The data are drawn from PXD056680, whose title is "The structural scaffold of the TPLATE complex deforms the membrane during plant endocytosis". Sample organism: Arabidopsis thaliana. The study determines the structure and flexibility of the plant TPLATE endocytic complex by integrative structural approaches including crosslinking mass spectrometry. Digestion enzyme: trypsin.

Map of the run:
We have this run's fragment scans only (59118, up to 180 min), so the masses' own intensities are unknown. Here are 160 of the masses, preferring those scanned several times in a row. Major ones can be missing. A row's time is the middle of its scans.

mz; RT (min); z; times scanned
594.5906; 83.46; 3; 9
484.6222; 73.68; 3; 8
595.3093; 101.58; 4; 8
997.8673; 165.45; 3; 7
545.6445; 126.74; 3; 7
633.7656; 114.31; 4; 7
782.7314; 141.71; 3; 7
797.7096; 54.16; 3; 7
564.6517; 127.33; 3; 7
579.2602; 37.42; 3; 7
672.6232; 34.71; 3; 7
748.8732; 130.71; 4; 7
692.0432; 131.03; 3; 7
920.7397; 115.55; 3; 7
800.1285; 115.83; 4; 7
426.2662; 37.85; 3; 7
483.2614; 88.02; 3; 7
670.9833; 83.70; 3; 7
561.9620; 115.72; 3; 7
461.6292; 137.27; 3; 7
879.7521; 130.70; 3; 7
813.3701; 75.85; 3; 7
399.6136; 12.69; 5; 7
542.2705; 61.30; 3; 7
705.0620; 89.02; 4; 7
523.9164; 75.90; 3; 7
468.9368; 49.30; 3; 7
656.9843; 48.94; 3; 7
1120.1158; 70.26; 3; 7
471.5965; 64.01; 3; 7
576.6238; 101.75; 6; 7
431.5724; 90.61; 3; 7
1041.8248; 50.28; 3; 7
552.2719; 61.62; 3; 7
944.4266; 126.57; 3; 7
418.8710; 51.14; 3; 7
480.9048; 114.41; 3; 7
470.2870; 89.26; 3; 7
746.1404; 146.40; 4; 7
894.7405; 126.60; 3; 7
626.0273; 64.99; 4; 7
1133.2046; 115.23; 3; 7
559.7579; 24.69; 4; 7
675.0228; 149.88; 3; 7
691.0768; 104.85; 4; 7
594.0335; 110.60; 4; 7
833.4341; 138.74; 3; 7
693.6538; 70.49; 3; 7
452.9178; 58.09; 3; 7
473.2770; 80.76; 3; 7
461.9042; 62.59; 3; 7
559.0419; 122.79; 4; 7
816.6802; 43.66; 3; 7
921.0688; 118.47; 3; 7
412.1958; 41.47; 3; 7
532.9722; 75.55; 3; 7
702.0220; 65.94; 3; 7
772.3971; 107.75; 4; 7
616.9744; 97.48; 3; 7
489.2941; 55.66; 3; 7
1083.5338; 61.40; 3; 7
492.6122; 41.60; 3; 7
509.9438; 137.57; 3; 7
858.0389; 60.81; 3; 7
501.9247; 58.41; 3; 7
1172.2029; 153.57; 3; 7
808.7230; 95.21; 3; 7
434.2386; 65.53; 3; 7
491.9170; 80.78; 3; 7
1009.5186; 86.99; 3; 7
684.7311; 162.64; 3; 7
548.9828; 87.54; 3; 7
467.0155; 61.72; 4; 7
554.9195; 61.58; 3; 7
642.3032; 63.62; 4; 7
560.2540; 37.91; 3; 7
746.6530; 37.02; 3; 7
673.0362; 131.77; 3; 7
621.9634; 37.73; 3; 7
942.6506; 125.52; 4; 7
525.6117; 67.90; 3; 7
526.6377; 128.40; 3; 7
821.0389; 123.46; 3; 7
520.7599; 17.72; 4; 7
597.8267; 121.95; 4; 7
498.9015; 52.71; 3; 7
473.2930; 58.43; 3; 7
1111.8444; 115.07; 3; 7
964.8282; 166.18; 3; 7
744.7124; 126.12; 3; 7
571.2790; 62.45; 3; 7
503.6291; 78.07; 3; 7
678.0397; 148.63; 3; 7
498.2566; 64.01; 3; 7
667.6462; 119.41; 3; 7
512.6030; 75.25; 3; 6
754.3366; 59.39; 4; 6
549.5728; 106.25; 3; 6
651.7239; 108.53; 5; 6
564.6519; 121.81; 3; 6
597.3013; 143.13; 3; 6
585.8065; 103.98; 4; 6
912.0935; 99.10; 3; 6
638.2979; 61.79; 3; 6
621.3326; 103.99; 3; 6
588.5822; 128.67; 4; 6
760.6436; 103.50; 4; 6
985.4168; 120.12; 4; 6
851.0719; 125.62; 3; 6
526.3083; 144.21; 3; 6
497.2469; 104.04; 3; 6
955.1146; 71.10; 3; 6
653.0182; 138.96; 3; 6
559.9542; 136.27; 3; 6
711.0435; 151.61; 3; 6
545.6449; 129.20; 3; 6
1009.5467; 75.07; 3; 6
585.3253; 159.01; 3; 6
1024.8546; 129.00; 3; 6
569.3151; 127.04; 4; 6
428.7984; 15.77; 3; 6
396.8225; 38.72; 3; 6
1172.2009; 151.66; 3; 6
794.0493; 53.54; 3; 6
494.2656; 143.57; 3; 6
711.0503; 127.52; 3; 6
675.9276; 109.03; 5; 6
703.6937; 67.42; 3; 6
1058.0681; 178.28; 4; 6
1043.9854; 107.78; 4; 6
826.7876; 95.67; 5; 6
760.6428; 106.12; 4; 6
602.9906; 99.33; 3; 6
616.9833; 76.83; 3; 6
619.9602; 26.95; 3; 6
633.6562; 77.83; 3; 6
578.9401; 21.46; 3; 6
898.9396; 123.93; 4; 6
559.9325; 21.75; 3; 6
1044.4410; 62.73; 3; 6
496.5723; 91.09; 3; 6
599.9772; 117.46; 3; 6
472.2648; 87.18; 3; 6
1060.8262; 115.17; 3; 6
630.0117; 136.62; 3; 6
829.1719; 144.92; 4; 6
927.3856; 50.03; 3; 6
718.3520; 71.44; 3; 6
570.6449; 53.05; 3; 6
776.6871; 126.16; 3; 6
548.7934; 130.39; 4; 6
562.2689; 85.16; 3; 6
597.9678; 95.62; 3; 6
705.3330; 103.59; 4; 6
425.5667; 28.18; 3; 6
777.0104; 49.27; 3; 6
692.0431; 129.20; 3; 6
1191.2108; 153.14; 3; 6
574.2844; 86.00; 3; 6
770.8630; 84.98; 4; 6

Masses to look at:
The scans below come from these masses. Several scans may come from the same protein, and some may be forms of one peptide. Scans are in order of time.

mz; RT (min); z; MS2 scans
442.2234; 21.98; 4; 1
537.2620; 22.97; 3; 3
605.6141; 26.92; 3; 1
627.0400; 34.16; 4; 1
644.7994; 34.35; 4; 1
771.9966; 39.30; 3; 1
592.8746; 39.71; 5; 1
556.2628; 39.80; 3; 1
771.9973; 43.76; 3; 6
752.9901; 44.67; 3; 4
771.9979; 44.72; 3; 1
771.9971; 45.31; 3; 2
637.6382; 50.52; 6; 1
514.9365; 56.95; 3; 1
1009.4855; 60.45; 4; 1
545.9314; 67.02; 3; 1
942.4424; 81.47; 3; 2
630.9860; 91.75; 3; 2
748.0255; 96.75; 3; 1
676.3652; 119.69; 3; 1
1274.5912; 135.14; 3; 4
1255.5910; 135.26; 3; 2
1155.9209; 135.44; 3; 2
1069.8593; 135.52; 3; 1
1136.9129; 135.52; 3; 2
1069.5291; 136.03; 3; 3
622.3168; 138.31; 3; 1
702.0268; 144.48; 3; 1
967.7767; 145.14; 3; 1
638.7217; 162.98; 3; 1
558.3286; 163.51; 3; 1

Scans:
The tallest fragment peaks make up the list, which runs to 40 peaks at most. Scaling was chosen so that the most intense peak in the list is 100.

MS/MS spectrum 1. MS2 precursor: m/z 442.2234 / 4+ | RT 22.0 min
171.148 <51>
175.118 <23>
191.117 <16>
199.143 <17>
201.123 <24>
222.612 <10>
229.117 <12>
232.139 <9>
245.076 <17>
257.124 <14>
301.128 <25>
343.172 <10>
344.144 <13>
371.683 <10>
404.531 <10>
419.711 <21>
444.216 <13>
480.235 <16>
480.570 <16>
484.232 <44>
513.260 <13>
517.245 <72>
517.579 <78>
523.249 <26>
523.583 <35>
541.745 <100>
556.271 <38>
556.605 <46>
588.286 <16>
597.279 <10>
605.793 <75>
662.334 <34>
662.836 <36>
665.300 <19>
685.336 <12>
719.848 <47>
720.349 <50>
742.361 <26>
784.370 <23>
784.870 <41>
Best candidate: VVEDLKDESEQYRR
Conf.: 99%
Protein: hypothetical protein (AN1_LOCUS26742, A0A654GF01)
Explained peaks: 171.148 is a2, 175.118 is y1, 199.143 is b2, 201.123 is int. VE-28, 229.117 is int. VE, 245.076 is int. ED, 344.144 is int. VED, 419.711 is y6^2, 480.235 is y11^3, 480.570 is y11^3 13C, 484.232 is y7^2, 523.249 is y12^3, 523.583 is y12^3 13C, 541.745 is y8^2, 556.271 is y13^3, 556.605 is y13^3 13C, 597.279 is y9-17^2, 605.793 is y9^2, 662.334 is y10^2, 662.836 is y10^2 13C, 719.848 is y11^2, 720.349 is y11^2 13C, 784.370 is y12^2, 784.870 is y12^2 13C

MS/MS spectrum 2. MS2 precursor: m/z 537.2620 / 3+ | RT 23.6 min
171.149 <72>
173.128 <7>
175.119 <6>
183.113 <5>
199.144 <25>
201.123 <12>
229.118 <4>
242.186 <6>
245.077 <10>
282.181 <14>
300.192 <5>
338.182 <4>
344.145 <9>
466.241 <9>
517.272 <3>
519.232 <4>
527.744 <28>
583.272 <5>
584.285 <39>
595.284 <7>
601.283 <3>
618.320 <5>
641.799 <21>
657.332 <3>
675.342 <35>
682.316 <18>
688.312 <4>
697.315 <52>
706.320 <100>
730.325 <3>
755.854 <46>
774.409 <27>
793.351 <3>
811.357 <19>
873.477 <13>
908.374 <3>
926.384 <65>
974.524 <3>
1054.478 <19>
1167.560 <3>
Against scan 1, this peptide measures about 156.10 Da lighter. The peaks in common include that scan's b2 and y1. Moved by the same mass, divided by the ion's charge: that scan's y9^2 to 527.744 (y8^2 here), y10^2 to 584.285 (y9^2 here), y11^2 to 641.799 (y10^2 here), y12^2 to 706.320 (y11^2 here).
Best candidate: VVEDLKDESEQYR
Conf.: 99%
Protein: hypothetical protein (AN1_LOCUS26742, A0A654GF01)
Explained peaks: 171.149 is a2, 175.119 is y1, 199.144 is b2, 201.123 is int. VE-28, 229.118 is int. VE, 242.186 is int. LK, 245.077 is int. ED, 300.192 is a3, 338.182 is y2, 344.145 is int. VED, 466.241 is y3, 519.232 is y8-17^2, 527.744 is y8^2, 584.285 is y9^2, 595.284 is y4, 641.799 is y10^2, 682.316 is y5, 697.315 is y11-18^2, 706.320 is y11^2, 755.854 is y12^2, 793.351 is y6-18, 811.357 is y6, 908.374 is y7-18, 926.384 is y7, 1054.478 is y8, 1167.560 is y9

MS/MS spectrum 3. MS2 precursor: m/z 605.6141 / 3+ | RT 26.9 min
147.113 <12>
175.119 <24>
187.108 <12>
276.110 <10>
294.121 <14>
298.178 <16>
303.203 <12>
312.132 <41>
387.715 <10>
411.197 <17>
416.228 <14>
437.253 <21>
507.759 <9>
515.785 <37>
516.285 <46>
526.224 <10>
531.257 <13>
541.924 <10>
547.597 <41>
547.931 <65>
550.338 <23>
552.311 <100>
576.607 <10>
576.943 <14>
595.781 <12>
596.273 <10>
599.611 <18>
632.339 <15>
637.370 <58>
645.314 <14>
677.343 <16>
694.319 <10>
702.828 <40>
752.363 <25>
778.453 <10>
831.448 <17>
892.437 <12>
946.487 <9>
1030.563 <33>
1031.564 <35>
Best candidate: SSHVDVEDDGHSIYVR
Conf.: 99%
Protein: Nuclear transport factor 2 (NTF2, Q9FME2)
Explained peaks: 175.119 is y1, 294.121 is b3-18, 312.132 is b3, 387.715 is y6^2, 411.197 is b4, 416.228 is y7^2, 437.253 is y3, 526.224 is b5, 531.257 is y9^2, 547.597 is y14^3, 547.931 is y14^3 13C, 550.338 is y4, 576.607 is y15^3, 576.943 is y15^3 13C, 595.781 is y10^2, 599.611 is parent-18^3, 637.370 is y5, 645.314 is y11^2, 694.319 is y12-17^2, 702.828 is y12^2, 752.363 is y13^2, 831.448 is y7, 946.487 is y8

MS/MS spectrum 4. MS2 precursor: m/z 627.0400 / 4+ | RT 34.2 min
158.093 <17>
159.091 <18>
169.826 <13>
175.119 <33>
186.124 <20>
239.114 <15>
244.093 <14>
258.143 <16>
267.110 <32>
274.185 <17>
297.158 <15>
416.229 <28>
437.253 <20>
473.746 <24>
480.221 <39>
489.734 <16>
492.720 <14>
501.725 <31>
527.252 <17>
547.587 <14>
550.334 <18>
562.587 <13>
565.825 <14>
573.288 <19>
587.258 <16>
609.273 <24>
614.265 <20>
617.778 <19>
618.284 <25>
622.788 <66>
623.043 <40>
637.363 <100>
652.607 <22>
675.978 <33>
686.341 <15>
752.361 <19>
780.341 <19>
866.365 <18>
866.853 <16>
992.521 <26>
Against scan 3, the neutral mass is about 690.31 Da heavier. The peaks in common include that scan's y1, y3, y4, y5, y7^2, y13^2 and y14^3.
Best candidate: HENVPNSSHVDVEDDGHSIYVR
Conf.: 99%
Protein: Nuclear transport factor 2 (NTF2, Q9FME2)
Explained peaks: 158.093 is y1-17, 175.119 is y1, 239.114 is a2, 244.093 is int. EN, 267.110 is b2, 274.185 is y2, 416.229 is y7^2, 437.253 is y3, 473.746 is y8^2, 480.221 is b4, 492.720 is b9-18^2, 501.725 is b9^2, 547.587 is y14^3, 550.334 is y4, 587.258 is y10-17^2, 622.788 is parent-17^4, 623.043 is parent-17^4 13C, 637.363 is y5, 652.607 is b18^3, 675.978 is y18^3, 752.361 is y13^2, 780.341 is b14^2, 866.365 is b16^2

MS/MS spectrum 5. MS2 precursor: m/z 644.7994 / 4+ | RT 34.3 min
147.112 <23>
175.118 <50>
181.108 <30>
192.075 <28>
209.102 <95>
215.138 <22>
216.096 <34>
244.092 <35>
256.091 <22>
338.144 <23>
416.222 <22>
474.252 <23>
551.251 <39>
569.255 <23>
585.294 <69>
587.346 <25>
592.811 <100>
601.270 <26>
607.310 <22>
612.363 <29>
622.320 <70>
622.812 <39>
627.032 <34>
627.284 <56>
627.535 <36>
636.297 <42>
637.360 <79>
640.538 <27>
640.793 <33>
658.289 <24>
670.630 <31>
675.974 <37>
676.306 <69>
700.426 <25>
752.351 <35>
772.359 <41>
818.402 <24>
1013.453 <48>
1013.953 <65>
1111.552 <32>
Relative to scan 4, the neutral mass is about 71.04 Da heavier. The peaks in common include that scan's y1, y5, y7^2, y13^2 and y18^3. Shifted by that mass: scan 4's b2 to 338.144 (b3 here), b4 to 551.251 (b5 here).
Best candidate: AHENVPNSSHVDVEDDGHSIYVR
Conf.: 90%
Protein: Nuclear transport factor 2 (NTF2, Q9FME2)
Explained peaks: 175.118 is y1, 181.108 is a2, 209.102 is b2, 338.144 is b3, 416.222 is y7^2, 551.251 is b5, 627.032 is y22^4, 627.284 is y22^4 13C, 627.535 is y22^4 13C2, 636.297 is y11-18^2, 637.360 is y5, 640.538 is parent-17^4, 640.793 is parent-17^4 13C, 675.974 is y18^3, 676.306 is y18^3 13C, 752.351 is y13^2, 1013.453 is y18^2, 1013.953 is y18^2 13C

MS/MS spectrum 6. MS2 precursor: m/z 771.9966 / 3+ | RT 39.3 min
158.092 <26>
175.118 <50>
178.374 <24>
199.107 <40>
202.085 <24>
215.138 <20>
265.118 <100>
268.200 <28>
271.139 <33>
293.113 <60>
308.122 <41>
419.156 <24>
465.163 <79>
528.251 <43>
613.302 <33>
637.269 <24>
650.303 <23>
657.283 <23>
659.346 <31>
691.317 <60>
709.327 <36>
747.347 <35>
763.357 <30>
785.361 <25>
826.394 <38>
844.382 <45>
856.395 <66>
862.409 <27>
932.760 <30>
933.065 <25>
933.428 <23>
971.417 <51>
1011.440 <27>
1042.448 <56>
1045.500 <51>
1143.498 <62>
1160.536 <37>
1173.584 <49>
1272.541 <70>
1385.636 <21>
Best candidate: YED[Carbamidomethyl]YTAEIETADAQESHER
Conf.: 75%
Other contenders: [Carbamidomethyl]-YEDYTAEIETADAQESHER, probability 5%; YEDYTAE[Carbamidomethyl]IETADAQESHER, probability 5%
The doubt is over which residue is modified.
Protein: Nuclear transport factor 2 (NTF2, Q9FME2)
Explained peaks (top candidate): 158.092 is y1-17, 175.118 is y1, 265.118 is a2, 293.113 is b2, 465.163 is b3, 528.251 is y4, 657.283 is y5, 785.361 is y6, 856.395 is y7, 971.417 is y8, 1011.440 is y17^2, 1042.448 is b8, 1143.498 is y10, 1272.541 is b10, 1385.636 is y12

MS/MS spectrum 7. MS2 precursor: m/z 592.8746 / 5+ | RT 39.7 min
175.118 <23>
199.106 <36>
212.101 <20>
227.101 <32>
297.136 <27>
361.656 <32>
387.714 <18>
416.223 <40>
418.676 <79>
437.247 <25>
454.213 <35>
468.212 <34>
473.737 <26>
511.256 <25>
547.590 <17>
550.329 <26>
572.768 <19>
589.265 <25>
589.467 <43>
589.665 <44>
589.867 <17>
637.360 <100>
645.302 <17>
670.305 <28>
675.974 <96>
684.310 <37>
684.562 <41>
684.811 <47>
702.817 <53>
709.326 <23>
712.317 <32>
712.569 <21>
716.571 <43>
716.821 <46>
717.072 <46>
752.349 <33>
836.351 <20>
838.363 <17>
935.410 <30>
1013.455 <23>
Compared with scan 5, this peptide measures about 384.17 Da heavier. The peaks in common include scan 5's y1, y5, y7^2, y13^2, y18^2 and y18^3. Moved by the same mass: that scan's b5 to 935.410 (b9 here).
Best candidate: PEASAHENVPNSSHVDVEDDGHSIYVR
Conf.: 99%
Protein: Nuclear transport factor 2 (NTF2, Q9FME2)
Explained peaks: 175.118 is y1, 199.106 is a2, 212.101 is int. PN, 227.101 is b2, 297.136 is b6^2, 361.656 is b7^2, 387.714 is y6^2, 416.223 is y7^2, 418.676 is b8^2, 437.247 is y3, 468.212 is b9^2, 473.737 is y8^2, 547.590 is y14^3, 550.329 is y4, 589.265 is parent-18^5, 589.467 is parent-17^5, 589.665 is parent-17^5 13C, 589.867 is parent-17^5 13C2, 637.360 is y5, 645.302 is y11^2, 675.974 is y18^3, 702.817 is y12^2, 752.349 is y13^2, 836.351 is b8, 935.410 is b9, 1013.455 is y18^2

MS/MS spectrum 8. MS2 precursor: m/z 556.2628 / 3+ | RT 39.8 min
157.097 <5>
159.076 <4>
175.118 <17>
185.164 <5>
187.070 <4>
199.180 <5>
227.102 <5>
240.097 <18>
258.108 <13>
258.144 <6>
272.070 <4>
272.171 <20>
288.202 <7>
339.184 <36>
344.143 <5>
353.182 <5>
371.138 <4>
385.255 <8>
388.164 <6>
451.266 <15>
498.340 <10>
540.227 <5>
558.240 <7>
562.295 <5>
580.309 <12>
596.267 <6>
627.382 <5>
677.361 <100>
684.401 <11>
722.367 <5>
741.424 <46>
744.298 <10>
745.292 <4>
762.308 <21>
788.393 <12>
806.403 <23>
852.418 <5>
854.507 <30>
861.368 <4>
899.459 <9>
Best candidate: QC[Carbamidomethyl]VSTEGVEPEYIR
Conf.: 99%
Protein: hypothetical protein (AN1_LOCUS26742, A0A654GF01)
Explained peaks: 157.097 is int. GV, 159.076 is int. EG-28, 175.118 is y1, 187.070 is int. EG, 227.102 is int. EP, 272.070 is b2-17, 288.202 is y2, 339.184 is y5^2, 371.138 is b3-17, 388.164 is b3, 451.266 is y3, 562.295 is y4-18, 580.309 is y4, 677.361 is y5, 744.298 is b7-18, 762.308 is b7, 788.393 is y6-18, 806.403 is y6, 861.368 is b8

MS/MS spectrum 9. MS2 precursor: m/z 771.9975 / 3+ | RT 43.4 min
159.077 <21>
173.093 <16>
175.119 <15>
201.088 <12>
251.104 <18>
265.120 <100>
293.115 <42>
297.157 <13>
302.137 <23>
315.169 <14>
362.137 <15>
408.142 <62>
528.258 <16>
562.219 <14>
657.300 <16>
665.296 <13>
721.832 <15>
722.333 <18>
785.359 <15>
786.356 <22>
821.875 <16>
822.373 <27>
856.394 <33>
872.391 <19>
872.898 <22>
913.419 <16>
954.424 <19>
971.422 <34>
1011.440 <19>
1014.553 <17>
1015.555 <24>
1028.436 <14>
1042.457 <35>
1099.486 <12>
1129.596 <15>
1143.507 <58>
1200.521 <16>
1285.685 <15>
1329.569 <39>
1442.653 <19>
Best candidate: YEDYTAEIE[Carbamidomethyl]TADAQESHER
Conf.: 70%
Protein: Nuclear transport factor 2 (NTF2, Q9FME2), if the peptide is right
Explained peaks: 173.093 is int. TA, 175.119 is y1, 201.088 is int. AE, 265.120 is a2, 293.115 is b2, 302.137 is int. TAE, 408.142 is b3, 528.258 is y4, 657.300 is y5, 665.296 is y11^2, 721.832 is y12^2, 722.333 is y12^2 13C, 785.359 is y6, 786.356 is y13^2, 821.875 is y14^2, 822.373 is y14^2 13C, 856.394 is y7, 872.391 is y15^2, 872.898 is y15^2 13C, 971.422 is y8, 1011.440 is y17^2, 1042.457 is y9, 1143.507 is y10, 1329.569 is y11, 1442.653 is y12

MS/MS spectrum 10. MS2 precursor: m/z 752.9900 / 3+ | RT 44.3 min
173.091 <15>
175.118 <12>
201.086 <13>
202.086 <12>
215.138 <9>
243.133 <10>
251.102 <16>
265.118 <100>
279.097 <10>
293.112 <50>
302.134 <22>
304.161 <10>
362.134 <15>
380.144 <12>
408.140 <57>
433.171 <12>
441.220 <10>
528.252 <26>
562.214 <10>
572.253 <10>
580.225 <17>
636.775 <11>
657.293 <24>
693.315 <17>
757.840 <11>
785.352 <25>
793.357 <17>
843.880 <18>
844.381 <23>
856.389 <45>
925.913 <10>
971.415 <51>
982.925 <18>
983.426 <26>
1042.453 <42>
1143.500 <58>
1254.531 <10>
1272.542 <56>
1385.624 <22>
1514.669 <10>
Best candidate: YEDYTAEIETADAQESHER
Conf.: 99%
Protein: Nuclear transport factor 2 (NTF2, Q9FME2)
Explained peaks: 173.091 is int. TA, 175.118 is y1, 201.086 is int. AE, 215.138 is int. EI-28, 243.133 is int. EI, 251.102 is int. DY-28, 265.118 is a2, 279.097 is int. DY, 293.112 is b2, 302.134 is int. TAE, 304.161 is y2, 380.144 is a3, 408.140 is b3, 441.220 is y3, 528.252 is y4, 572.253 is y10^2, 636.775 is y11^2, 657.293 is y5, 693.315 is y12^2, 757.840 is y13^2, 785.352 is y6, 793.357 is y14^2, 843.880 is y15^2, 844.381 is y15^2 13C, 856.389 is y7, 971.415 is y8, 982.925 is y17^2, 983.426 is y17^2 13C, 1042.453 is y9, 1143.500 is y10, 1254.531 is y11-18, 1272.542 is y11, 1385.624 is y12, 1514.669 is y13

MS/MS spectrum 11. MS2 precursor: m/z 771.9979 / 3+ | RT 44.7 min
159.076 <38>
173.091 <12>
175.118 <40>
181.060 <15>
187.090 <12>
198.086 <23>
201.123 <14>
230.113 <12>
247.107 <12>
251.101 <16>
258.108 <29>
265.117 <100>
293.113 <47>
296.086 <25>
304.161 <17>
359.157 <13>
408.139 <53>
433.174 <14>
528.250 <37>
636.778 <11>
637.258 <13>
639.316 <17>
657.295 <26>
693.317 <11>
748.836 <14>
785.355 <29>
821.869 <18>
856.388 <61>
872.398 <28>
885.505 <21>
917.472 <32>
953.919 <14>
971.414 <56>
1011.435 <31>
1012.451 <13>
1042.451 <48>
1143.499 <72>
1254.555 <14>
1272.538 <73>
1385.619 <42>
Relative to scan 10, the neutral mass is about 57.02 Da heavier. The peaks in common include scan 10's y5, y6, y7, y8, y10, y11^2, y12 and y12^2. Moved by the same mass, divided by the ion's charge: that scan's y14^2 to 821.869, y15^2 to 872.398, y17^2 to 1011.435.
Best candidate: YEDYTAE[Carbamidomethyl]IETADAQESHER
Conf.: 75%
Protein: Nuclear transport factor 2 (NTF2, Q9FME2), if the peptide is right
Explained peaks: 173.091 is int. TA, 175.118 is y1, 230.113 is int. AE[Carbamidomethyl]-28, 258.108 is int. AE[Carbamidomethyl], 265.117 is a2, 293.113 is b2, 304.161 is y2, 359.157 is int. TAE[Carbamidomethyl], 408.139 is b3, 528.250 is y4, 636.778 is y11^2, 657.295 is y5, 693.317 is y12^2, 785.355 is y6, 821.869 is y14^2, 856.388 is y7, 872.398 is y15^2, 953.919 is y16^2, 971.414 is y8, 1011.435 is y17^2, 1143.499 is y10, 1272.538 is b10, 1385.619 is y12

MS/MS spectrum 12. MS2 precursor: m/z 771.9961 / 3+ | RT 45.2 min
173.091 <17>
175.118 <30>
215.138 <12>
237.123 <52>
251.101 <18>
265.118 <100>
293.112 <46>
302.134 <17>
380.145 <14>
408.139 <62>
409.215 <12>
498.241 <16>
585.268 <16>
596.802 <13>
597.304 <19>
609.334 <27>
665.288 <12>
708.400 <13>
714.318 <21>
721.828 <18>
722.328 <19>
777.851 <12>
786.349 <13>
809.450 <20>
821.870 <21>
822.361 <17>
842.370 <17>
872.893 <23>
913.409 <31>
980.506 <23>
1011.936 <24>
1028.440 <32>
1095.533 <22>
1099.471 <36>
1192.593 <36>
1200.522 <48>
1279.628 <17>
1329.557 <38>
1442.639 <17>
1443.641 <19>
Compared with scan 10, this peptide measures about 57.02 Da heavier. The peaks in common include scan 10's b2, b3 and y1. Moved by the same mass: scan 10's y3 to 498.241, y4 to 585.268, y5 to 714.318, y6 to 842.370, y7 to 913.409.
Best candidate: YEDYTAEIETADAQESH[Carbamidomethyl]ER
Conf.: 60%
Other contenders: YEDYTAEIETADAQESHE[Carbamidomethyl]R, probability 15%
The doubt is over which residue is modified.
Protein: Nuclear transport factor 2 (NTF2, Q9FME2), if the peptide is right
Explained peaks (top candidate): 173.091 is int. TA, 175.118 is y1, 265.118 is a2, 293.112 is b2, 302.134 is int. TAE, 380.145 is a3, 408.139 is b3, 498.241 is y3, 585.268 is y4, 665.288 is y11^2, 714.318 is y5, 721.828 is y12^2, 722.328 is y12^2 13C, 786.349 is y13^2, 821.870 is y14^2, 842.370 is y6, 913.409 is y7, 1028.440 is y8, 1099.471 is y9, 1200.522 is y10, 1329.557 is y11, 1442.639 is y12, 1443.641 is y12 13C

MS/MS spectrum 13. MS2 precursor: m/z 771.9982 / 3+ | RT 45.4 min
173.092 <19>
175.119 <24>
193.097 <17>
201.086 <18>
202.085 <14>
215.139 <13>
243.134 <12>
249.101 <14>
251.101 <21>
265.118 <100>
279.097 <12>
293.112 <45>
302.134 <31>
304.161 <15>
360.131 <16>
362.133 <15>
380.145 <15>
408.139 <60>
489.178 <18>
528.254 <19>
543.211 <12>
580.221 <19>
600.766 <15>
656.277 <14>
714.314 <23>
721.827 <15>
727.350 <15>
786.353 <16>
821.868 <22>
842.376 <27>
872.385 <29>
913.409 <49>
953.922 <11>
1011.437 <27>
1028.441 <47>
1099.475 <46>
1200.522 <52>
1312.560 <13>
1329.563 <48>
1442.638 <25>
Compared with scan 10, the neutral mass is about 57.02 Da heavier. Recurring here: that scan's b2, b3, y1, y2 and y4. Moved by the same mass: that scan's y5 to 714.314, y6 to 842.376, y7 to 913.409, y8 to 1028.441, y9 to 1099.475.
Best candidate: YEDYTAEIETADAQE[Carbamidomethyl]SHER
Conf.: 75%
Other contenders: YEDYTAEIETADAQESH[Carbamidomethyl]ER, probability 15%
The doubt is over which residue is modified.
Protein: Nuclear transport factor 2 (NTF2, Q9FME2)
Explained peaks (top candidate): 173.092 is int. TA, 175.119 is y1, 201.086 is int. AE, 215.139 is int. EI-28, 243.134 is int. EI, 251.101 is int. DY-28, 265.118 is a2, 279.097 is int. DY, 293.112 is b2, 302.134 is int. TAE, 304.161 is y2, 380.145 is a3, 408.139 is b3, 528.254 is y4, 600.766 is y10^2, 656.277 is y11-18^2, 714.314 is y5, 721.827 is y12^2, 786.353 is y13^2, 821.868 is y14^2, 842.376 is y6, 872.385 is y15^2, 913.409 is y7, 953.922 is y16^2, 1011.437 is y17^2, 1028.441 is y8, 1099.475 is y9, 1200.522 is y10, 1329.563 is y11, 1442.638 is y12

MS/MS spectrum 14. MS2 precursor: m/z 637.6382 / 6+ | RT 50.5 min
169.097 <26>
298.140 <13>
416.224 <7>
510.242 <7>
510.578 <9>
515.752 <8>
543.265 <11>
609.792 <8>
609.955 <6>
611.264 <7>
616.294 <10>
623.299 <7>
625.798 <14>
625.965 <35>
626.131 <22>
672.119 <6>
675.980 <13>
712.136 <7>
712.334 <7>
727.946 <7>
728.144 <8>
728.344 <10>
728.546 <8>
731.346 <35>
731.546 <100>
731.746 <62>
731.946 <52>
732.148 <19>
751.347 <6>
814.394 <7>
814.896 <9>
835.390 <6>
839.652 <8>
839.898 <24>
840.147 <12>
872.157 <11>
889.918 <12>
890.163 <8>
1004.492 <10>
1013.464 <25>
Compared with scan 7, this peptide measures about 860.45 Da heavier. Recurring here: that scan's y7^2, y18^2 and y18^3.
Best candidate: APPAEPAARPEASAHENVPNSSHVDVEDDGHSIYVR
Conf.: 50%
Protein: Nuclear transport factor 2 (NTF2, Q9FME2), if the peptide is right
Explained peaks: 169.097 is b2, 416.224 is y7^2, 625.798 is y35^6, 625.965 is y35^6 13C, 626.131 is y35^6 13C2, 675.980 is y18^3, 839.898 is b17-18^2, 889.918 is b18-17^2, 1013.464 is y18^2

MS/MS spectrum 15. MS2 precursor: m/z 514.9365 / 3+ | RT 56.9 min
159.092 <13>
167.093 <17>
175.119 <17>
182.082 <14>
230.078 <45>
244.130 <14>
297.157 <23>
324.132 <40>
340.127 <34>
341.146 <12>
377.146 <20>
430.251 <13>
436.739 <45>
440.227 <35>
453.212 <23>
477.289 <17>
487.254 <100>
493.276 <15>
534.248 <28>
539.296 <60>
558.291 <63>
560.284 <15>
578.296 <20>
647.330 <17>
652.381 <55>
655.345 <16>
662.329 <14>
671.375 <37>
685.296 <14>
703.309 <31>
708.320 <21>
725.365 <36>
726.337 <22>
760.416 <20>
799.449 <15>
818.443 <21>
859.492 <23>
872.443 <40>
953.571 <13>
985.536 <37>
Best candidate: KFSQSFFLAPQDK
Conf.: 90%
Protein: Nuclear transport factor 2 (NTF2, Q9FME2)
Explained peaks: 244.130 is y4^2, 297.157 is int. APQ, 341.146 is int. PQD, 487.254 is y4, 558.291 is y5, 560.284 is b5-18, 578.296 is b5, 671.375 is y6, 725.365 is b6, 818.443 is y7

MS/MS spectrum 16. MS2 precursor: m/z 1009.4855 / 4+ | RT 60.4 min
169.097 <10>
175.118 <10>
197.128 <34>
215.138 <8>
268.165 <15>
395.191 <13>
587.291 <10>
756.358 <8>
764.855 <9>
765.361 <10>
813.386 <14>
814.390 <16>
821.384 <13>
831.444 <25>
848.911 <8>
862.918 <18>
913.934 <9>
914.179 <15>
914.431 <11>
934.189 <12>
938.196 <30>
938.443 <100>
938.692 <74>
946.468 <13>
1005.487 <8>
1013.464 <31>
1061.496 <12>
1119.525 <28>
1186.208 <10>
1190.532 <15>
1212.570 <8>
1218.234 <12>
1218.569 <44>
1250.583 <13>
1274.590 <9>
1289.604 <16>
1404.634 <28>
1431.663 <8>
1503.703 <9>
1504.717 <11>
Against scan 3, this peptide measures about 2220.09 Da heavier. The peaks in common include scan 3's y1, y7 and y8.
Best candidate: LTAPPAEPAARPEASAHENVPNSSHVDVEDDGHSIYVR
Conf.: 90%
Protein: Nuclear transport factor 2 (NTF2, Q9FME2)
Explained peaks: 175.118 is y1, 197.128 is b2-18, 215.138 is b2, 268.165 is b3-18, 395.191 is int. PPAE, 831.444 is y7, 938.196 is y35^4, 938.443 is y35^4 13C, 938.692 is y35^4 13C2, 946.468 is y8, 1013.464 is y18^2, 1061.496 is y9, 1190.532 is y10, 1218.234 is y34^3, 1218.569 is y34^3 13C, 1250.583 is y35^3, 1289.604 is y11, 1404.634 is y12, 1503.703 is y13, 1504.717 is y13 13C

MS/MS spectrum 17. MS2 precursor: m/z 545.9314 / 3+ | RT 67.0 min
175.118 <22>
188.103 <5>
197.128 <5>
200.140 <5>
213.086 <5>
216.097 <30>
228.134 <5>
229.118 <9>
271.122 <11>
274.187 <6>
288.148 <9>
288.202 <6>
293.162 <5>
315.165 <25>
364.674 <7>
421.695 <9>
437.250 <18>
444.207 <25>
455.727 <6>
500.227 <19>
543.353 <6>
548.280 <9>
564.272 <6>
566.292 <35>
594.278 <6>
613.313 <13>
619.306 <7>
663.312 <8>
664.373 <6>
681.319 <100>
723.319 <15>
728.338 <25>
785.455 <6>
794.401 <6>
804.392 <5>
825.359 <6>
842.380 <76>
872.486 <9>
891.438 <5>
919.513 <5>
Best candidate: MRPDIDNIDEYVR
Conf.: 99%
Protein: hypothetical protein (AN1_LOCUS26742, A0A654GF01)
Explained peaks: 175.118 is y1, 200.140 is int. NI-28, 213.086 is int. PD, 228.134 is int. NI, 229.118 is int. DI, 271.122 is b2-17, 274.187 is y2, 288.148 is b2, 364.674 is b6^2, 421.695 is b7^2, 437.250 is y3, 500.227 is b4, 548.280 is y4-18, 566.292 is y4, 613.313 is b5, 663.312 is y5-18, 681.319 is y5, 728.338 is b6, 794.401 is y6, 825.359 is b7-17, 842.380 is b7

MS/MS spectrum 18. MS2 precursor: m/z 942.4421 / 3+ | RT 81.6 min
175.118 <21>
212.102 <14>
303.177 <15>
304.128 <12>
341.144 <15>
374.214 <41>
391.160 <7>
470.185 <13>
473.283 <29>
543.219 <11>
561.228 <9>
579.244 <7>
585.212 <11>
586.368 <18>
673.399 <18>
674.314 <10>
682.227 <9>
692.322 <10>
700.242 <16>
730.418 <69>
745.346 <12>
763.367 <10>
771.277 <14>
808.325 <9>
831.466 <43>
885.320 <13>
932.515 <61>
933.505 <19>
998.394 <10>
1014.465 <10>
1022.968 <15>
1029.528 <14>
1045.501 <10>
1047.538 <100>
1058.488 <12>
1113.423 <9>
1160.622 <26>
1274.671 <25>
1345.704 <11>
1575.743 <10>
Best candidate: ASYSTSIAPNEEDDANLDTTGSLVAQR
Conf.: 99%
Protein: hypothetical protein (AN1_LOCUS26742, A0A654GF01)
Explained peaks: 175.118 is y1, 212.102 is int. PN, 303.177 is y2, 304.128 is b3-18, 341.144 is int. PNE, 374.214 is y3, 391.160 is b4-18, 470.185 is int. PNEE, 473.283 is y4, 579.244 is b6-18, 585.212 is int. PNEED, 586.368 is y5, 673.399 is y6, 692.322 is b7-18, 700.242 is int. PNEEDD, 730.418 is y7, 763.367 is b8-18, 831.466 is y8, 932.515 is y9, 1014.465 is y19-17^2, 1022.968 is y19^2, 1029.528 is y10-18, 1047.538 is y10, 1058.488 is y20^2, 1160.622 is y11, 1274.671 is y12, 1345.704 is y13, 1575.743 is y15

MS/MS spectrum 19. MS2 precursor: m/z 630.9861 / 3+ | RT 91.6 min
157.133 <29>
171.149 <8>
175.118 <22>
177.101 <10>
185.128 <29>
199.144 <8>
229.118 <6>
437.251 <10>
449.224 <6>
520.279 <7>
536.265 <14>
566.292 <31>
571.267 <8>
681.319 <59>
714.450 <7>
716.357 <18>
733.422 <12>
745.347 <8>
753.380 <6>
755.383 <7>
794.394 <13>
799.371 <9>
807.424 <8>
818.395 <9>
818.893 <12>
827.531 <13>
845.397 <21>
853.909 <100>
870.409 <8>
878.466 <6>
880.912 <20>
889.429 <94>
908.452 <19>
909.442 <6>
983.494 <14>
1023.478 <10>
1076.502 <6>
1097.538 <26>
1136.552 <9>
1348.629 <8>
Relative to scan 17, the neutral mass is about 255.16 Da heavier. Recurring here: that scan's y1, y3, y4, y5 and y6. Shifted by that mass: scan 17's b4 to 755.383 (b7 here), b6 to 983.494 (b9 here), b7 to 1097.538 (b10 here).
Best candidate: IAAMRPDIDNIDEYVR
Conf.: 99%
Protein: hypothetical protein (AN1_LOCUS26742, A0A654GF01)
Explained peaks: 157.133 is a2, 175.118 is y1, 185.128 is b2, 229.118 is int. DI, 437.251 is y3, 566.292 is y4, 681.319 is y5, 755.383 is b7, 794.394 is y6, 818.395 is y13^2, 818.893 is y13^2 13C, 845.397 is y14-17^2, 853.909 is y14^2, 880.912 is y15-17^2, 889.429 is y15^2, 908.452 is y7, 983.494 is b9, 1023.478 is y8, 1097.538 is b10, 1136.552 is y9, 1348.629 is y11

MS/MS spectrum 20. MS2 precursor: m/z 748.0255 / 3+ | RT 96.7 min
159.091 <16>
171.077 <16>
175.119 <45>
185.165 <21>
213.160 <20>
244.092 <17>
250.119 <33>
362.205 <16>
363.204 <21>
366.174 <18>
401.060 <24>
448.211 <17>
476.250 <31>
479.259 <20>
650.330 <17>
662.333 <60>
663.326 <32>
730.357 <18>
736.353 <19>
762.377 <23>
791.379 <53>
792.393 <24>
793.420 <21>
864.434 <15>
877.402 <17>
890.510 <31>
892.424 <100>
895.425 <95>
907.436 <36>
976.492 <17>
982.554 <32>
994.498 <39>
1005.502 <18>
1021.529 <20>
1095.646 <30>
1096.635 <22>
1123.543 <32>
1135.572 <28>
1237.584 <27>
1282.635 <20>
Best candidate: IDHLDSVDVENITEWNNTK
Conf.: 99%
Protein: Protein MAEA homolog (MAEA, Q9M2V9)
Explained peaks: 159.091 is imm. W, 362.205 is y3, 366.174 is b3, 448.211 is b8^2, 476.250 is y4, 479.259 is b4, 662.333 is y5, 663.326 is b6-18, 762.377 is b7-18, 791.379 is y6, 877.402 is b8-18, 892.424 is y7, 895.425 is b8, 976.492 is b9-18, 994.498 is b9, 1005.502 is y8, 1123.543 is b10, 1237.584 is b11

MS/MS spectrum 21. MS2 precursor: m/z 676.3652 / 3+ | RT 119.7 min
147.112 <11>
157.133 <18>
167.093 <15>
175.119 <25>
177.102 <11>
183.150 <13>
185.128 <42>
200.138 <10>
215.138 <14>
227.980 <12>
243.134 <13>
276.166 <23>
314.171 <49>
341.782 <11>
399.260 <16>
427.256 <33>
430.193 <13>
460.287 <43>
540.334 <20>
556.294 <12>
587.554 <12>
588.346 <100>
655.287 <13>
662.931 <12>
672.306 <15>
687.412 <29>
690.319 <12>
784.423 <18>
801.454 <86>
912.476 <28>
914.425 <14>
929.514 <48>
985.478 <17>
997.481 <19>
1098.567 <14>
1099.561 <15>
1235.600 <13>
Best candidate: LAEILESDNLQNVQALTR
Conf.: 99%
Protein: UTP:RNA uridylyltransferase 1 (URT1, O64642)
Explained peaks: 157.133 is a2, 175.119 is y1, 185.128 is b2, 215.138 is int. LT, 243.134 is int. EI, 276.166 is y2, 314.171 is b3, 399.260 is a4, 427.256 is b4, 430.193 is int. SDNL, 460.287 is y4, 540.334 is b5, 588.346 is y5, 687.412 is y6, 784.423 is y7-17, 801.454 is y7, 929.514 is y8, 985.478 is b9, 1098.567 is b10, 1099.561 is b10 13C

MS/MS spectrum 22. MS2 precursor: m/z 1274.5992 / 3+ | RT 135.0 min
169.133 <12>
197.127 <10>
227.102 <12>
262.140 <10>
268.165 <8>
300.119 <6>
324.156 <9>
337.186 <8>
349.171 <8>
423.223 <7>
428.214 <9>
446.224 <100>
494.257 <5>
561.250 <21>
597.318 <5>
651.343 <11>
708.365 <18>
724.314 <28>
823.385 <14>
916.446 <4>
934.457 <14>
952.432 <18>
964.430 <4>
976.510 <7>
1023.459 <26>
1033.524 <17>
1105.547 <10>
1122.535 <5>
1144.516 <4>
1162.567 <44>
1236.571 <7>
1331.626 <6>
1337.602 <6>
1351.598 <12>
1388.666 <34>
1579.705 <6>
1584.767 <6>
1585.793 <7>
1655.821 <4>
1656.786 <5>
Best candidate: VVVSH[Carbamidomethyl]EPEVEPEPVASIEEEDLDNVAEVYDPSDK
Conf.: 35%
Other contenders: [Carbamidomethyl]-VVVSHEPEVEPEPVASIEEEDLDNVAEVYDPSDK, probability 25%; VVVSHE[Carbamidomethyl]PEVEPEPVASIEEEDLDNVAEVYDPSDK, probability 5%
The doubt is over which residue is modified.
Protein: Nuclear transport factor 2 (NTF2, Q9FME2), if the peptide is right
Explained peaks (top candidate): 169.133 is int. PV-28, 197.127 is int. PV, 227.102 is int. EP, 262.140 is y2, 268.165 is int. PVA, 300.119 is int. DPS, 324.156 is int. PEP, 349.171 is y3, 423.223 is int. PEPV, 428.214 is y4-18, 446.224 is y4, 494.257 is int. PEPVA, 561.250 is y5, 597.318 is int. PVASIE, 708.365 is b6, 724.314 is y6, 823.385 is y7, 916.446 is b8-18, 934.457 is b8, 952.432 is y8, 1023.459 is y9, 1033.524 is b9, 1122.535 is y10, 1162.567 is b10, 1236.571 is y11, 1351.598 is y12, 1388.666 is b12, 1579.705 is y14, 1655.821 is b15

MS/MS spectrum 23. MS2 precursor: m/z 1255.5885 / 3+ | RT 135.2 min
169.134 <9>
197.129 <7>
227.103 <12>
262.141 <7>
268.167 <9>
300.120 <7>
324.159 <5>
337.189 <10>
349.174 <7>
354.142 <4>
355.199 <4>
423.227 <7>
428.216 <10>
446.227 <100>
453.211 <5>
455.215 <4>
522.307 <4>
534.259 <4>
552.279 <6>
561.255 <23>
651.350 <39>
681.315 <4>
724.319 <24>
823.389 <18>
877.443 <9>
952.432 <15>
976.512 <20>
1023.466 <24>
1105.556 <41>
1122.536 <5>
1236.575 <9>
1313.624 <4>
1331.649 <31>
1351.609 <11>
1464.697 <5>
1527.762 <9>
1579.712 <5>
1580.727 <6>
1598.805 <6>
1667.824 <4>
Best candidate: VVVSHEPEVEPEPVASIEEEDLDNVAEVYDPSDK
Conf.: 99%
Protein: Nuclear transport factor 2 (NTF2, Q9FME2)
Explained peaks: 169.134 is int. PV-28, 197.129 is int. PV, 227.103 is int. EP, 262.141 is y2, 268.167 is int. PVA, 300.120 is int. DPS, 324.159 is int. PEP, 349.174 is y3, 354.142 is int. SHE, 355.199 is int. PVAS, 423.227 is int. PEPV, 428.216 is y4-18, 446.227 is y4, 453.211 is int. VSHE, 455.215 is int. EPEV, 522.307 is b5, 561.255 is y5, 651.350 is b6, 681.315 is int. PEVEPE, 724.319 is y6, 823.389 is y7, 877.443 is b8, 952.432 is y8, 976.512 is b9, 1023.466 is y9, 1105.556 is b10, 1122.536 is y10, 1236.575 is y11, 1331.649 is b12, 1351.609 is y12, 1464.697 is y13, 1527.762 is b14, 1579.712 is y14, 1580.727 is y14 13C, 1598.805 is b15, 1667.824 is b16-18

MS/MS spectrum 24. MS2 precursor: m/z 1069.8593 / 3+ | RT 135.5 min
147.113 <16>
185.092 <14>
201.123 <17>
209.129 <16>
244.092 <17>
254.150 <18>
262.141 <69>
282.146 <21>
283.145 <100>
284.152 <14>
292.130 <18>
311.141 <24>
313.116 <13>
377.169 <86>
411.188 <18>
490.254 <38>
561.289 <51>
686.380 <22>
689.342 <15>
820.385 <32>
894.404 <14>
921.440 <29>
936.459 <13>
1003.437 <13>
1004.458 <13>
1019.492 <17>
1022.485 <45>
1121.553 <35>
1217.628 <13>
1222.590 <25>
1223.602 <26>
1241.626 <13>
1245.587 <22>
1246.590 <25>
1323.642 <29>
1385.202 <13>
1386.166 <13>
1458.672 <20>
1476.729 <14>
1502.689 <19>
Best candidate: FYQDSSFLTRPDVTGAVTTVTTMQAIN[Deamidated]DK
Conf.: 98%
Protein: Nuclear transport factor 2 (NTF2, Q9FME2)
Explained peaks: 147.113 is y1, 201.123 is int. VT, 244.092 is int. QD, 262.141 is y2, 283.145 is a2, 292.130 is int. YQ, 311.141 is b2, 377.169 is y3, 490.254 is y4, 561.289 is y5, 689.342 is y6, 820.385 is y7, 921.440 is y8, 1004.458 is y9-18, 1022.485 is y9, 1121.553 is y10, 1222.590 is y11, 1223.602 is y11 13C, 1245.587 is b10, 1246.590 is b10 13C, 1323.642 is y12, 1385.202 is y26^2, 1476.729 is y14-17

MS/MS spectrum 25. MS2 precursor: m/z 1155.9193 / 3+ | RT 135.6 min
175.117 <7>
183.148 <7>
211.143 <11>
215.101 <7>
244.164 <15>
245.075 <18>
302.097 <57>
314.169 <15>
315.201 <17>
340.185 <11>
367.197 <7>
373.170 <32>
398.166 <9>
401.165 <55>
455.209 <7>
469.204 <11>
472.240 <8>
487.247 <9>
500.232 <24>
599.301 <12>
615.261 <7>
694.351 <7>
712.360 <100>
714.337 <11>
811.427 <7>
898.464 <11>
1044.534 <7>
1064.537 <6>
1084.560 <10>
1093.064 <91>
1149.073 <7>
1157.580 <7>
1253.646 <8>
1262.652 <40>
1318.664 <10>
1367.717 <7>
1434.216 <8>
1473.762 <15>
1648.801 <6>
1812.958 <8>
Best candidate: DEGVVVDVEPIEPPTQISH[Carbamidomethyl]NEILSVPQGDAPK
Conf.: 70%
Protein: Nuclear transport factor 2 (NTF2, Q9FME2), if the peptide is right
Explained peaks: 183.148 is int. PI-28, 211.143 is int. PI, 215.101 is int. VD, 244.164 is y2, 245.075 is b2, 302.097 is b3, 314.169 is int. VVD, 315.201 is y3, 340.185 is int. EPI, 373.170 is a4, 398.166 is int. PQGD, 401.165 is b4, 469.204 is int. PQGDA, 472.240 is a5, 487.247 is y5, 500.232 is b5, 599.301 is b6, 694.351 is y7-18, 712.360 is y7, 811.427 is y8, 898.464 is y9, 1044.534 is y19^2, 1093.064 is y20^2, 1149.073 is y21-17^2, 1157.580 is y21^2, 1253.646 is y23-18^2, 1262.652 is y23^2, 1318.664 is y24-17^2, 1367.717 is y13, 1434.216 is y26^2

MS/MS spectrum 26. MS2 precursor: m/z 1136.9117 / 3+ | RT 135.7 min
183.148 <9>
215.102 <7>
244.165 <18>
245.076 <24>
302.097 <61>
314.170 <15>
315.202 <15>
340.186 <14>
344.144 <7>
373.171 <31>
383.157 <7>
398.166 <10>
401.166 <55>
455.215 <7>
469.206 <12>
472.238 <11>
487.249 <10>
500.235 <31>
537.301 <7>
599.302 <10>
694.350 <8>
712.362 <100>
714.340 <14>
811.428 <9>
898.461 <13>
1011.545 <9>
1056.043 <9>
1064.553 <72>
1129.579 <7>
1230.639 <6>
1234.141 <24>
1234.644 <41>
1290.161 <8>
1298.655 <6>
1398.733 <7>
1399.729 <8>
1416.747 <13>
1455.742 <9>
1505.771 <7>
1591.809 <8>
Best candidate: DEGVVVDVEPIEPPTQISHNEILSVPQGDAPK
Conf.: 99%
Protein: Nuclear transport factor 2 (NTF2, Q9FME2)
Explained peaks: 215.102 is int. VD, 244.165 is y2, 245.076 is b2, 302.097 is b3, 314.170 is int. VVD, 315.202 is y3, 340.186 is int. EPI, 344.144 is int. DVE, 373.171 is a4, 383.157 is b4-18, 398.166 is int. PQGD, 401.166 is b4, 469.206 is int. PQGDA, 472.238 is a5, 487.249 is y5, 500.235 is b5, 537.301 is int. PPTQI, 599.302 is b6, 694.350 is y7-18, 712.362 is y7, 811.428 is y8, 898.461 is y9, 1011.545 is y10, 1056.043 is y20-17^2, 1064.553 is y20^2, 1234.141 is y23^2, 1234.644 is y23^2 13C, 1290.161 is y24-17^2, 1298.655 is y24^2, 1591.809 is y15

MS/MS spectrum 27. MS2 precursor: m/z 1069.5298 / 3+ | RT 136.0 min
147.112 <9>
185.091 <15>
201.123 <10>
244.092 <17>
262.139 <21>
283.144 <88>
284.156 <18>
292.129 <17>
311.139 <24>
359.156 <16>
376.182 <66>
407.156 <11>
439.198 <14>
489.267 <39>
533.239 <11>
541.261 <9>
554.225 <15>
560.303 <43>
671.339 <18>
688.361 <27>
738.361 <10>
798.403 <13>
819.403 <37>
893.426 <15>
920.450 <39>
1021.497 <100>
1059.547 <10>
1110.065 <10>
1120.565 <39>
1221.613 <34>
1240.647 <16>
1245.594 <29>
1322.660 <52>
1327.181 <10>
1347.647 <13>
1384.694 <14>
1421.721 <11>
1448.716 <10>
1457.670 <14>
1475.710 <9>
Relative to scan 24, this peptide measures about 0.99 Da lighter. Shared peaks include scan 24's b2, b10, y1 and y2. Moved by the same mass: scan 24's y3 to 376.182, y4 to 489.267, y5 to 560.303, y6 to 688.361, y7 to 819.403.
Best candidate: FYQDSSFLTRPDVTGAVTTVTTMQAINDK
Conf.: 99%
Protein: Nuclear transport factor 2 (NTF2, Q9FME2)
Explained peaks: 147.112 is y1, 201.123 is int. VT, 244.092 is int. QD, 262.139 is y2, 283.144 is a2, 292.129 is int. YQ, 311.139 is b2, 359.156 is y3-17, 376.182 is y3, 407.156 is int. YQD, 439.198 is b3, 489.267 is y4, 541.261 is int. PDVTGA, 554.225 is b4, 560.303 is y5, 671.339 is y6-17, 688.361 is y6, 819.403 is y7, 893.426 is b16^2, 920.450 is y8, 1021.497 is y9, 1059.547 is y20^2, 1110.065 is y21^2, 1120.565 is y10, 1221.613 is y11, 1245.594 is b10, 1322.660 is y12, 1327.181 is y25^2, 1384.694 is y26^2, 1421.721 is y13, 1448.716 is y27^2, 1457.670 is b12

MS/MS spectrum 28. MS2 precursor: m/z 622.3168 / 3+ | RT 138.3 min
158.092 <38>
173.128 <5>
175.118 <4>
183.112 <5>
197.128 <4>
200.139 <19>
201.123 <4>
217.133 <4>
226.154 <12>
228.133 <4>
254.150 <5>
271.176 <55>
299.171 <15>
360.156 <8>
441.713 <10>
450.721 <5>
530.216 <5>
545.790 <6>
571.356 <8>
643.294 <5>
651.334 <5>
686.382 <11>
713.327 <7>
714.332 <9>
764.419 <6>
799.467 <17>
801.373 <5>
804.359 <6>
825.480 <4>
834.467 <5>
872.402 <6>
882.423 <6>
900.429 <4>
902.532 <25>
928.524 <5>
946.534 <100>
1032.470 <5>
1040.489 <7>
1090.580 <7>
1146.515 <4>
Best candidate: NLPFDSTPTQLEEVFK
Conf.: 90%
Protein: Nuclear transport factor 2 (NTF2, Q9FME2)
Explained peaks: 197.128 is y3^2, 200.139 is a2, 228.133 is b2, 545.790 is y9^2, 651.334 is y5, 764.419 is y6, 872.402 is b8, 1090.580 is y9

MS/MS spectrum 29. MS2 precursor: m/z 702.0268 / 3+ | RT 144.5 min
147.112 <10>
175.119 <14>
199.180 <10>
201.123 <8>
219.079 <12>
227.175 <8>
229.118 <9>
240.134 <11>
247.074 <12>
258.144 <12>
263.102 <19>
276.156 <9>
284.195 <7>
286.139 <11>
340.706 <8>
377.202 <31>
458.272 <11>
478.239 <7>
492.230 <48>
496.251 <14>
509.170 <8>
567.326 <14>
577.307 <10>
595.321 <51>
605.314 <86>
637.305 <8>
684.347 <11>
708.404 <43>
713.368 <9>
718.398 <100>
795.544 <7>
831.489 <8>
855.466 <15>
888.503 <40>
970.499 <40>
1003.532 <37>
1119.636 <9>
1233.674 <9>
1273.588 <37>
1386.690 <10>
Best candidate: GSITHVIFDMDGLLLDTEK
Conf.: 99%
Protein: (DL)-glycerol-3-phosphatase 1, mitochondrial (GPP1, F4JTE7) (or a close relative)
Explained peaks: 147.112 is y1, 199.180 is int. LL-28, 201.123 is int. SI, 219.079 is int. DM-28, 227.175 is int. LL, 229.118 is int. LD, 240.134 is b3-18, 247.074 is int. DM, 258.144 is b3, 263.102 is int. FD, 276.156 is y2, 284.195 is int. GLL, 286.139 is int. DGL, 377.202 is y3, 478.239 is b5-18, 492.230 is y4, 496.251 is b5, 509.170 is int. FDMD, 567.326 is a6, 577.307 is b6-18, 595.321 is b6, 605.314 is y5, 708.404 is b7, 718.398 is y6, 831.489 is y7, 855.466 is b8, 888.503 is y8, 970.499 is b9, 1003.532 is y9, 1273.588 is b12

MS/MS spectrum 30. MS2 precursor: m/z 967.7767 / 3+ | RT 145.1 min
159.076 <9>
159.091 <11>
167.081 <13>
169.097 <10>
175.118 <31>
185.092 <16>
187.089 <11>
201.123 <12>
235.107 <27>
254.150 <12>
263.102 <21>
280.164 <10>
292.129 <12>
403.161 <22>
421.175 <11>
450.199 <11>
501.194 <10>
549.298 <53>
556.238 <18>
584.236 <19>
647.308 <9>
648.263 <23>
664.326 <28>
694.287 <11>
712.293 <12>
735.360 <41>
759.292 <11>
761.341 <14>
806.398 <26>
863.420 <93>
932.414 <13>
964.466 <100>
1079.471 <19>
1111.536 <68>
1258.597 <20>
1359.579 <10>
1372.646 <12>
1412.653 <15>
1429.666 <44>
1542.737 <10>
Best candidate: DFTGYQPSSDNFIGNFFTGAADSSSLR
Conf.: 90%
Protein: Transcription factor bHLH128 (BHLH128, Q8H102)
Explained peaks: 159.076 is int. TG, 167.081 is int. PS-18, 175.118 is y1, 185.092 is int. PS, 201.123 is int. SL, 235.107 is a2, 263.102 is b2, 292.129 is int. YQ, 403.161 is b4-18, 421.175 is b4, 450.199 is int. TGYQ, 501.194 is int. PSSDN, 549.298 is y5, 556.238 is a5, 584.236 is b5, 648.263 is int. PSSDNF, 664.326 is y6, 694.287 is b6-18, 712.293 is b6, 735.360 is y7, 806.398 is y8, 863.420 is y9, 964.466 is y10, 1111.536 is y11, 1258.597 is y12, 1372.646 is y13, 1412.653 is y14-17, 1429.666 is y14, 1542.737 is y15

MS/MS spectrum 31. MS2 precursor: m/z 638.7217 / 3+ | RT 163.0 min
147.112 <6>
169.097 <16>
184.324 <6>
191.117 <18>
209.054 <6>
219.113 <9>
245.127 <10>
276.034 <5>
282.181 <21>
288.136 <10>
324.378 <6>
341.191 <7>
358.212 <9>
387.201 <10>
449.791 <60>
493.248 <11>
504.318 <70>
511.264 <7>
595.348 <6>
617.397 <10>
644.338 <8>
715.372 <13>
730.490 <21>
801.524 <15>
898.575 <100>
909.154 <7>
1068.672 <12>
Best candidate: AFSVVASALGIPALLPFLK
Conf.: 90%
Protein: hypothetical protein (AN1_LOCUS26742, A0A654GF01)
Explained peaks: 147.112 is y1, 169.097 is int. PA, 191.117 is a2, 219.113 is b2, 245.127 is int. PF, 282.181 is int. IPA, 288.136 is b3-18, 358.212 is int. LPF, 387.201 is b4-18, 449.791 is y8^2, 504.318 is y4, 617.397 is y5, 644.338 is b7-18, 715.372 is b8-18, 730.490 is y6, 801.524 is y7, 898.575 is y8, 1068.672 is y10

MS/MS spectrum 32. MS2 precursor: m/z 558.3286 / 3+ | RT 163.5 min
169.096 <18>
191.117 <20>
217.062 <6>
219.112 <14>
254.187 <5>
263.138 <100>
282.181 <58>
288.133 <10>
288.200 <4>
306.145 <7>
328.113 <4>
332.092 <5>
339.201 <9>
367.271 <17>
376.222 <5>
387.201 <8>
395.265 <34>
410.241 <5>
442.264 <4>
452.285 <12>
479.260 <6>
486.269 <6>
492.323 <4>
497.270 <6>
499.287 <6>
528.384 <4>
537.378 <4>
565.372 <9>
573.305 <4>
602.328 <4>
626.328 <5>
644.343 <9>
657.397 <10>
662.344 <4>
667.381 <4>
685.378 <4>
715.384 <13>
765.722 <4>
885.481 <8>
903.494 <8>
Relative to scan 31, this peptide measures about 241.18 Da lighter. The peaks in common include that scan's b2. Shifted by that mass: that scan's y4 to 263.138 (y2 here), y5 to 376.222 (y3 here), y8 to 657.397 (y6 here).
Best candidate: AFSVVASALGIPALLPF
Conf.: 90%
Protein: hypothetical protein (AN1_LOCUS26742, A0A654GF01)
Explained peaks: 169.096 is int. PA, 191.117 is a2, 219.112 is b2, 263.138 is y2, 282.181 is int. IPA, 288.133 is b3-18, 306.145 is b3, 339.201 is int. GIPA, 376.222 is y3, 387.201 is b4-18, 395.265 is int. IPAL, 486.269 is b5-18, 644.343 is b7-18, 657.397 is y6, 662.344 is b7, 715.384 is b8-18, 885.481 is b10-18, 903.494 is b10

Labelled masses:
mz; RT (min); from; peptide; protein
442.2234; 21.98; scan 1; VVEDLKDESEQYRR; hypothetical protein (A0A654GF01)
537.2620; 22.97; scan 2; VVEDLKDESEQYR; hypothetical protein (A0A654GF01)
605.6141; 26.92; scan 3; SSHVDVEDDGHSIYVR; NTF2
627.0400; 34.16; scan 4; HENVPNSSHVDVEDDGHSIYVR; NTF2
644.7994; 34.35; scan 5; AHENVPNSSHVDVEDDGHSIYVR; NTF2
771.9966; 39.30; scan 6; YED[Carbamidomethyl]YTAEIETADAQESHER (site uncertain); NTF2
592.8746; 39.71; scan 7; PEASAHENVPNSSHVDVEDDGHSIYVR; NTF2
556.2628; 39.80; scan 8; QC[Carbamidomethyl]VSTEGVEPEYIR; hypothetical protein (A0A654GF01)
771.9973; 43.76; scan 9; YEDYTAEIE[Carbamidomethyl]TADAQESHER (uncertain); NTF2, if the peptide is right
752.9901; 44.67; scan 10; YEDYTAEIETADAQESHER; NTF2
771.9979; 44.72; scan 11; YEDYTAE[Carbamidomethyl]IETADAQESHER (uncertain); NTF2, if the peptide is right
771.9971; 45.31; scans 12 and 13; YEDYTAEIETADAQE[Carbamidomethyl]SHER (site uncertain); NTF2
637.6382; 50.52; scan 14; APPAEPAARPEASAHENVPNSSHVDVEDDGHSIYVR (uncertain); NTF2, if the peptide is right
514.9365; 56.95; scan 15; KFSQSFFLAPQDK; NTF2
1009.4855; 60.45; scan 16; LTAPPAEPAARPEASAHENVPNSSHVDVEDDGHSIYVR; NTF2
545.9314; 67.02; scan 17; MRPDIDNIDEYVR; hypothetical protein (A0A654GF01)
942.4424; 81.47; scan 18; ASYSTSIAPNEEDDANLDTTGSLVAQR; hypothetical protein (A0A654GF01)
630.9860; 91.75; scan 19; IAAMRPDIDNIDEYVR; hypothetical protein (A0A654GF01)
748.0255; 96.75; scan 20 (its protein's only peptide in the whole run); IDHLDSVDVENITEWNNTK; MAEA (rests on one peptide)
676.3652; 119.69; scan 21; LAEILESDNLQNVQALTR; URT1
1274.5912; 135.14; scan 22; VVVSH[Carbamidomethyl]EPEVEPEPVASIEEEDLDNVAEVYDPSDK (only a guess); NTF2, if the peptide is right
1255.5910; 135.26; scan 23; VVVSHEPEVEPEPVASIEEEDLDNVAEVYDPSDK; NTF2
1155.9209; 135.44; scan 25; DEGVVVDVEPIEPPTQISH[Carbamidomethyl]NEILSVPQGDAPK (uncertain); NTF2, if the peptide is right
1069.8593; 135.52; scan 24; FYQDSSFLTRPDVTGAVTTVTTMQAIN[Deamidated]DK; NTF2
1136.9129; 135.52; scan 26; DEGVVVDVEPIEPPTQISHNEILSVPQGDAPK; NTF2
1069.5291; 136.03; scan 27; FYQDSSFLTRPDVTGAVTTVTTMQAINDK; NTF2
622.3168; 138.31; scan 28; NLPFDSTPTQLEEVFK; NTF2
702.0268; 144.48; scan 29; GSITHVIFDMDGLLLDTEK; GPP1 (or a close relative)
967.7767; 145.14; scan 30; DFTGYQPSSDNFIGNFFTGAADSSSLR; BHLH128
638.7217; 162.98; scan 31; AFSVVASALGIPALLPFLK; hypothetical protein (A0A654GF01)
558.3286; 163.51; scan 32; AFSVVASALGIPALLPF; hypothetical protein (A0A654GF01)

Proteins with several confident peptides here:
- Scans 1, 2, 8, 17, 18, 19, 31 and 32: 8 peptides of hypothetical protein (AN1_LOCUS26742, A0A654GF01). These scans cover residues 41-67, 575-590, 596-614, 759-772 and 818-831 of its 1270 residues.
- Scans 3, 4, 5, 6, 7, 10, 13, 15, 16, 23, 24, 26, 27 and 28: 11 peptides of Nuclear transport factor 2 (NTF2, Q9FME2). These scans cover residues 37-65, 71-89, 108-120, 162-227 and 261-314 of its 460 residues. Scans 9, 11, 12, 14, 22 and 25 may belong here too.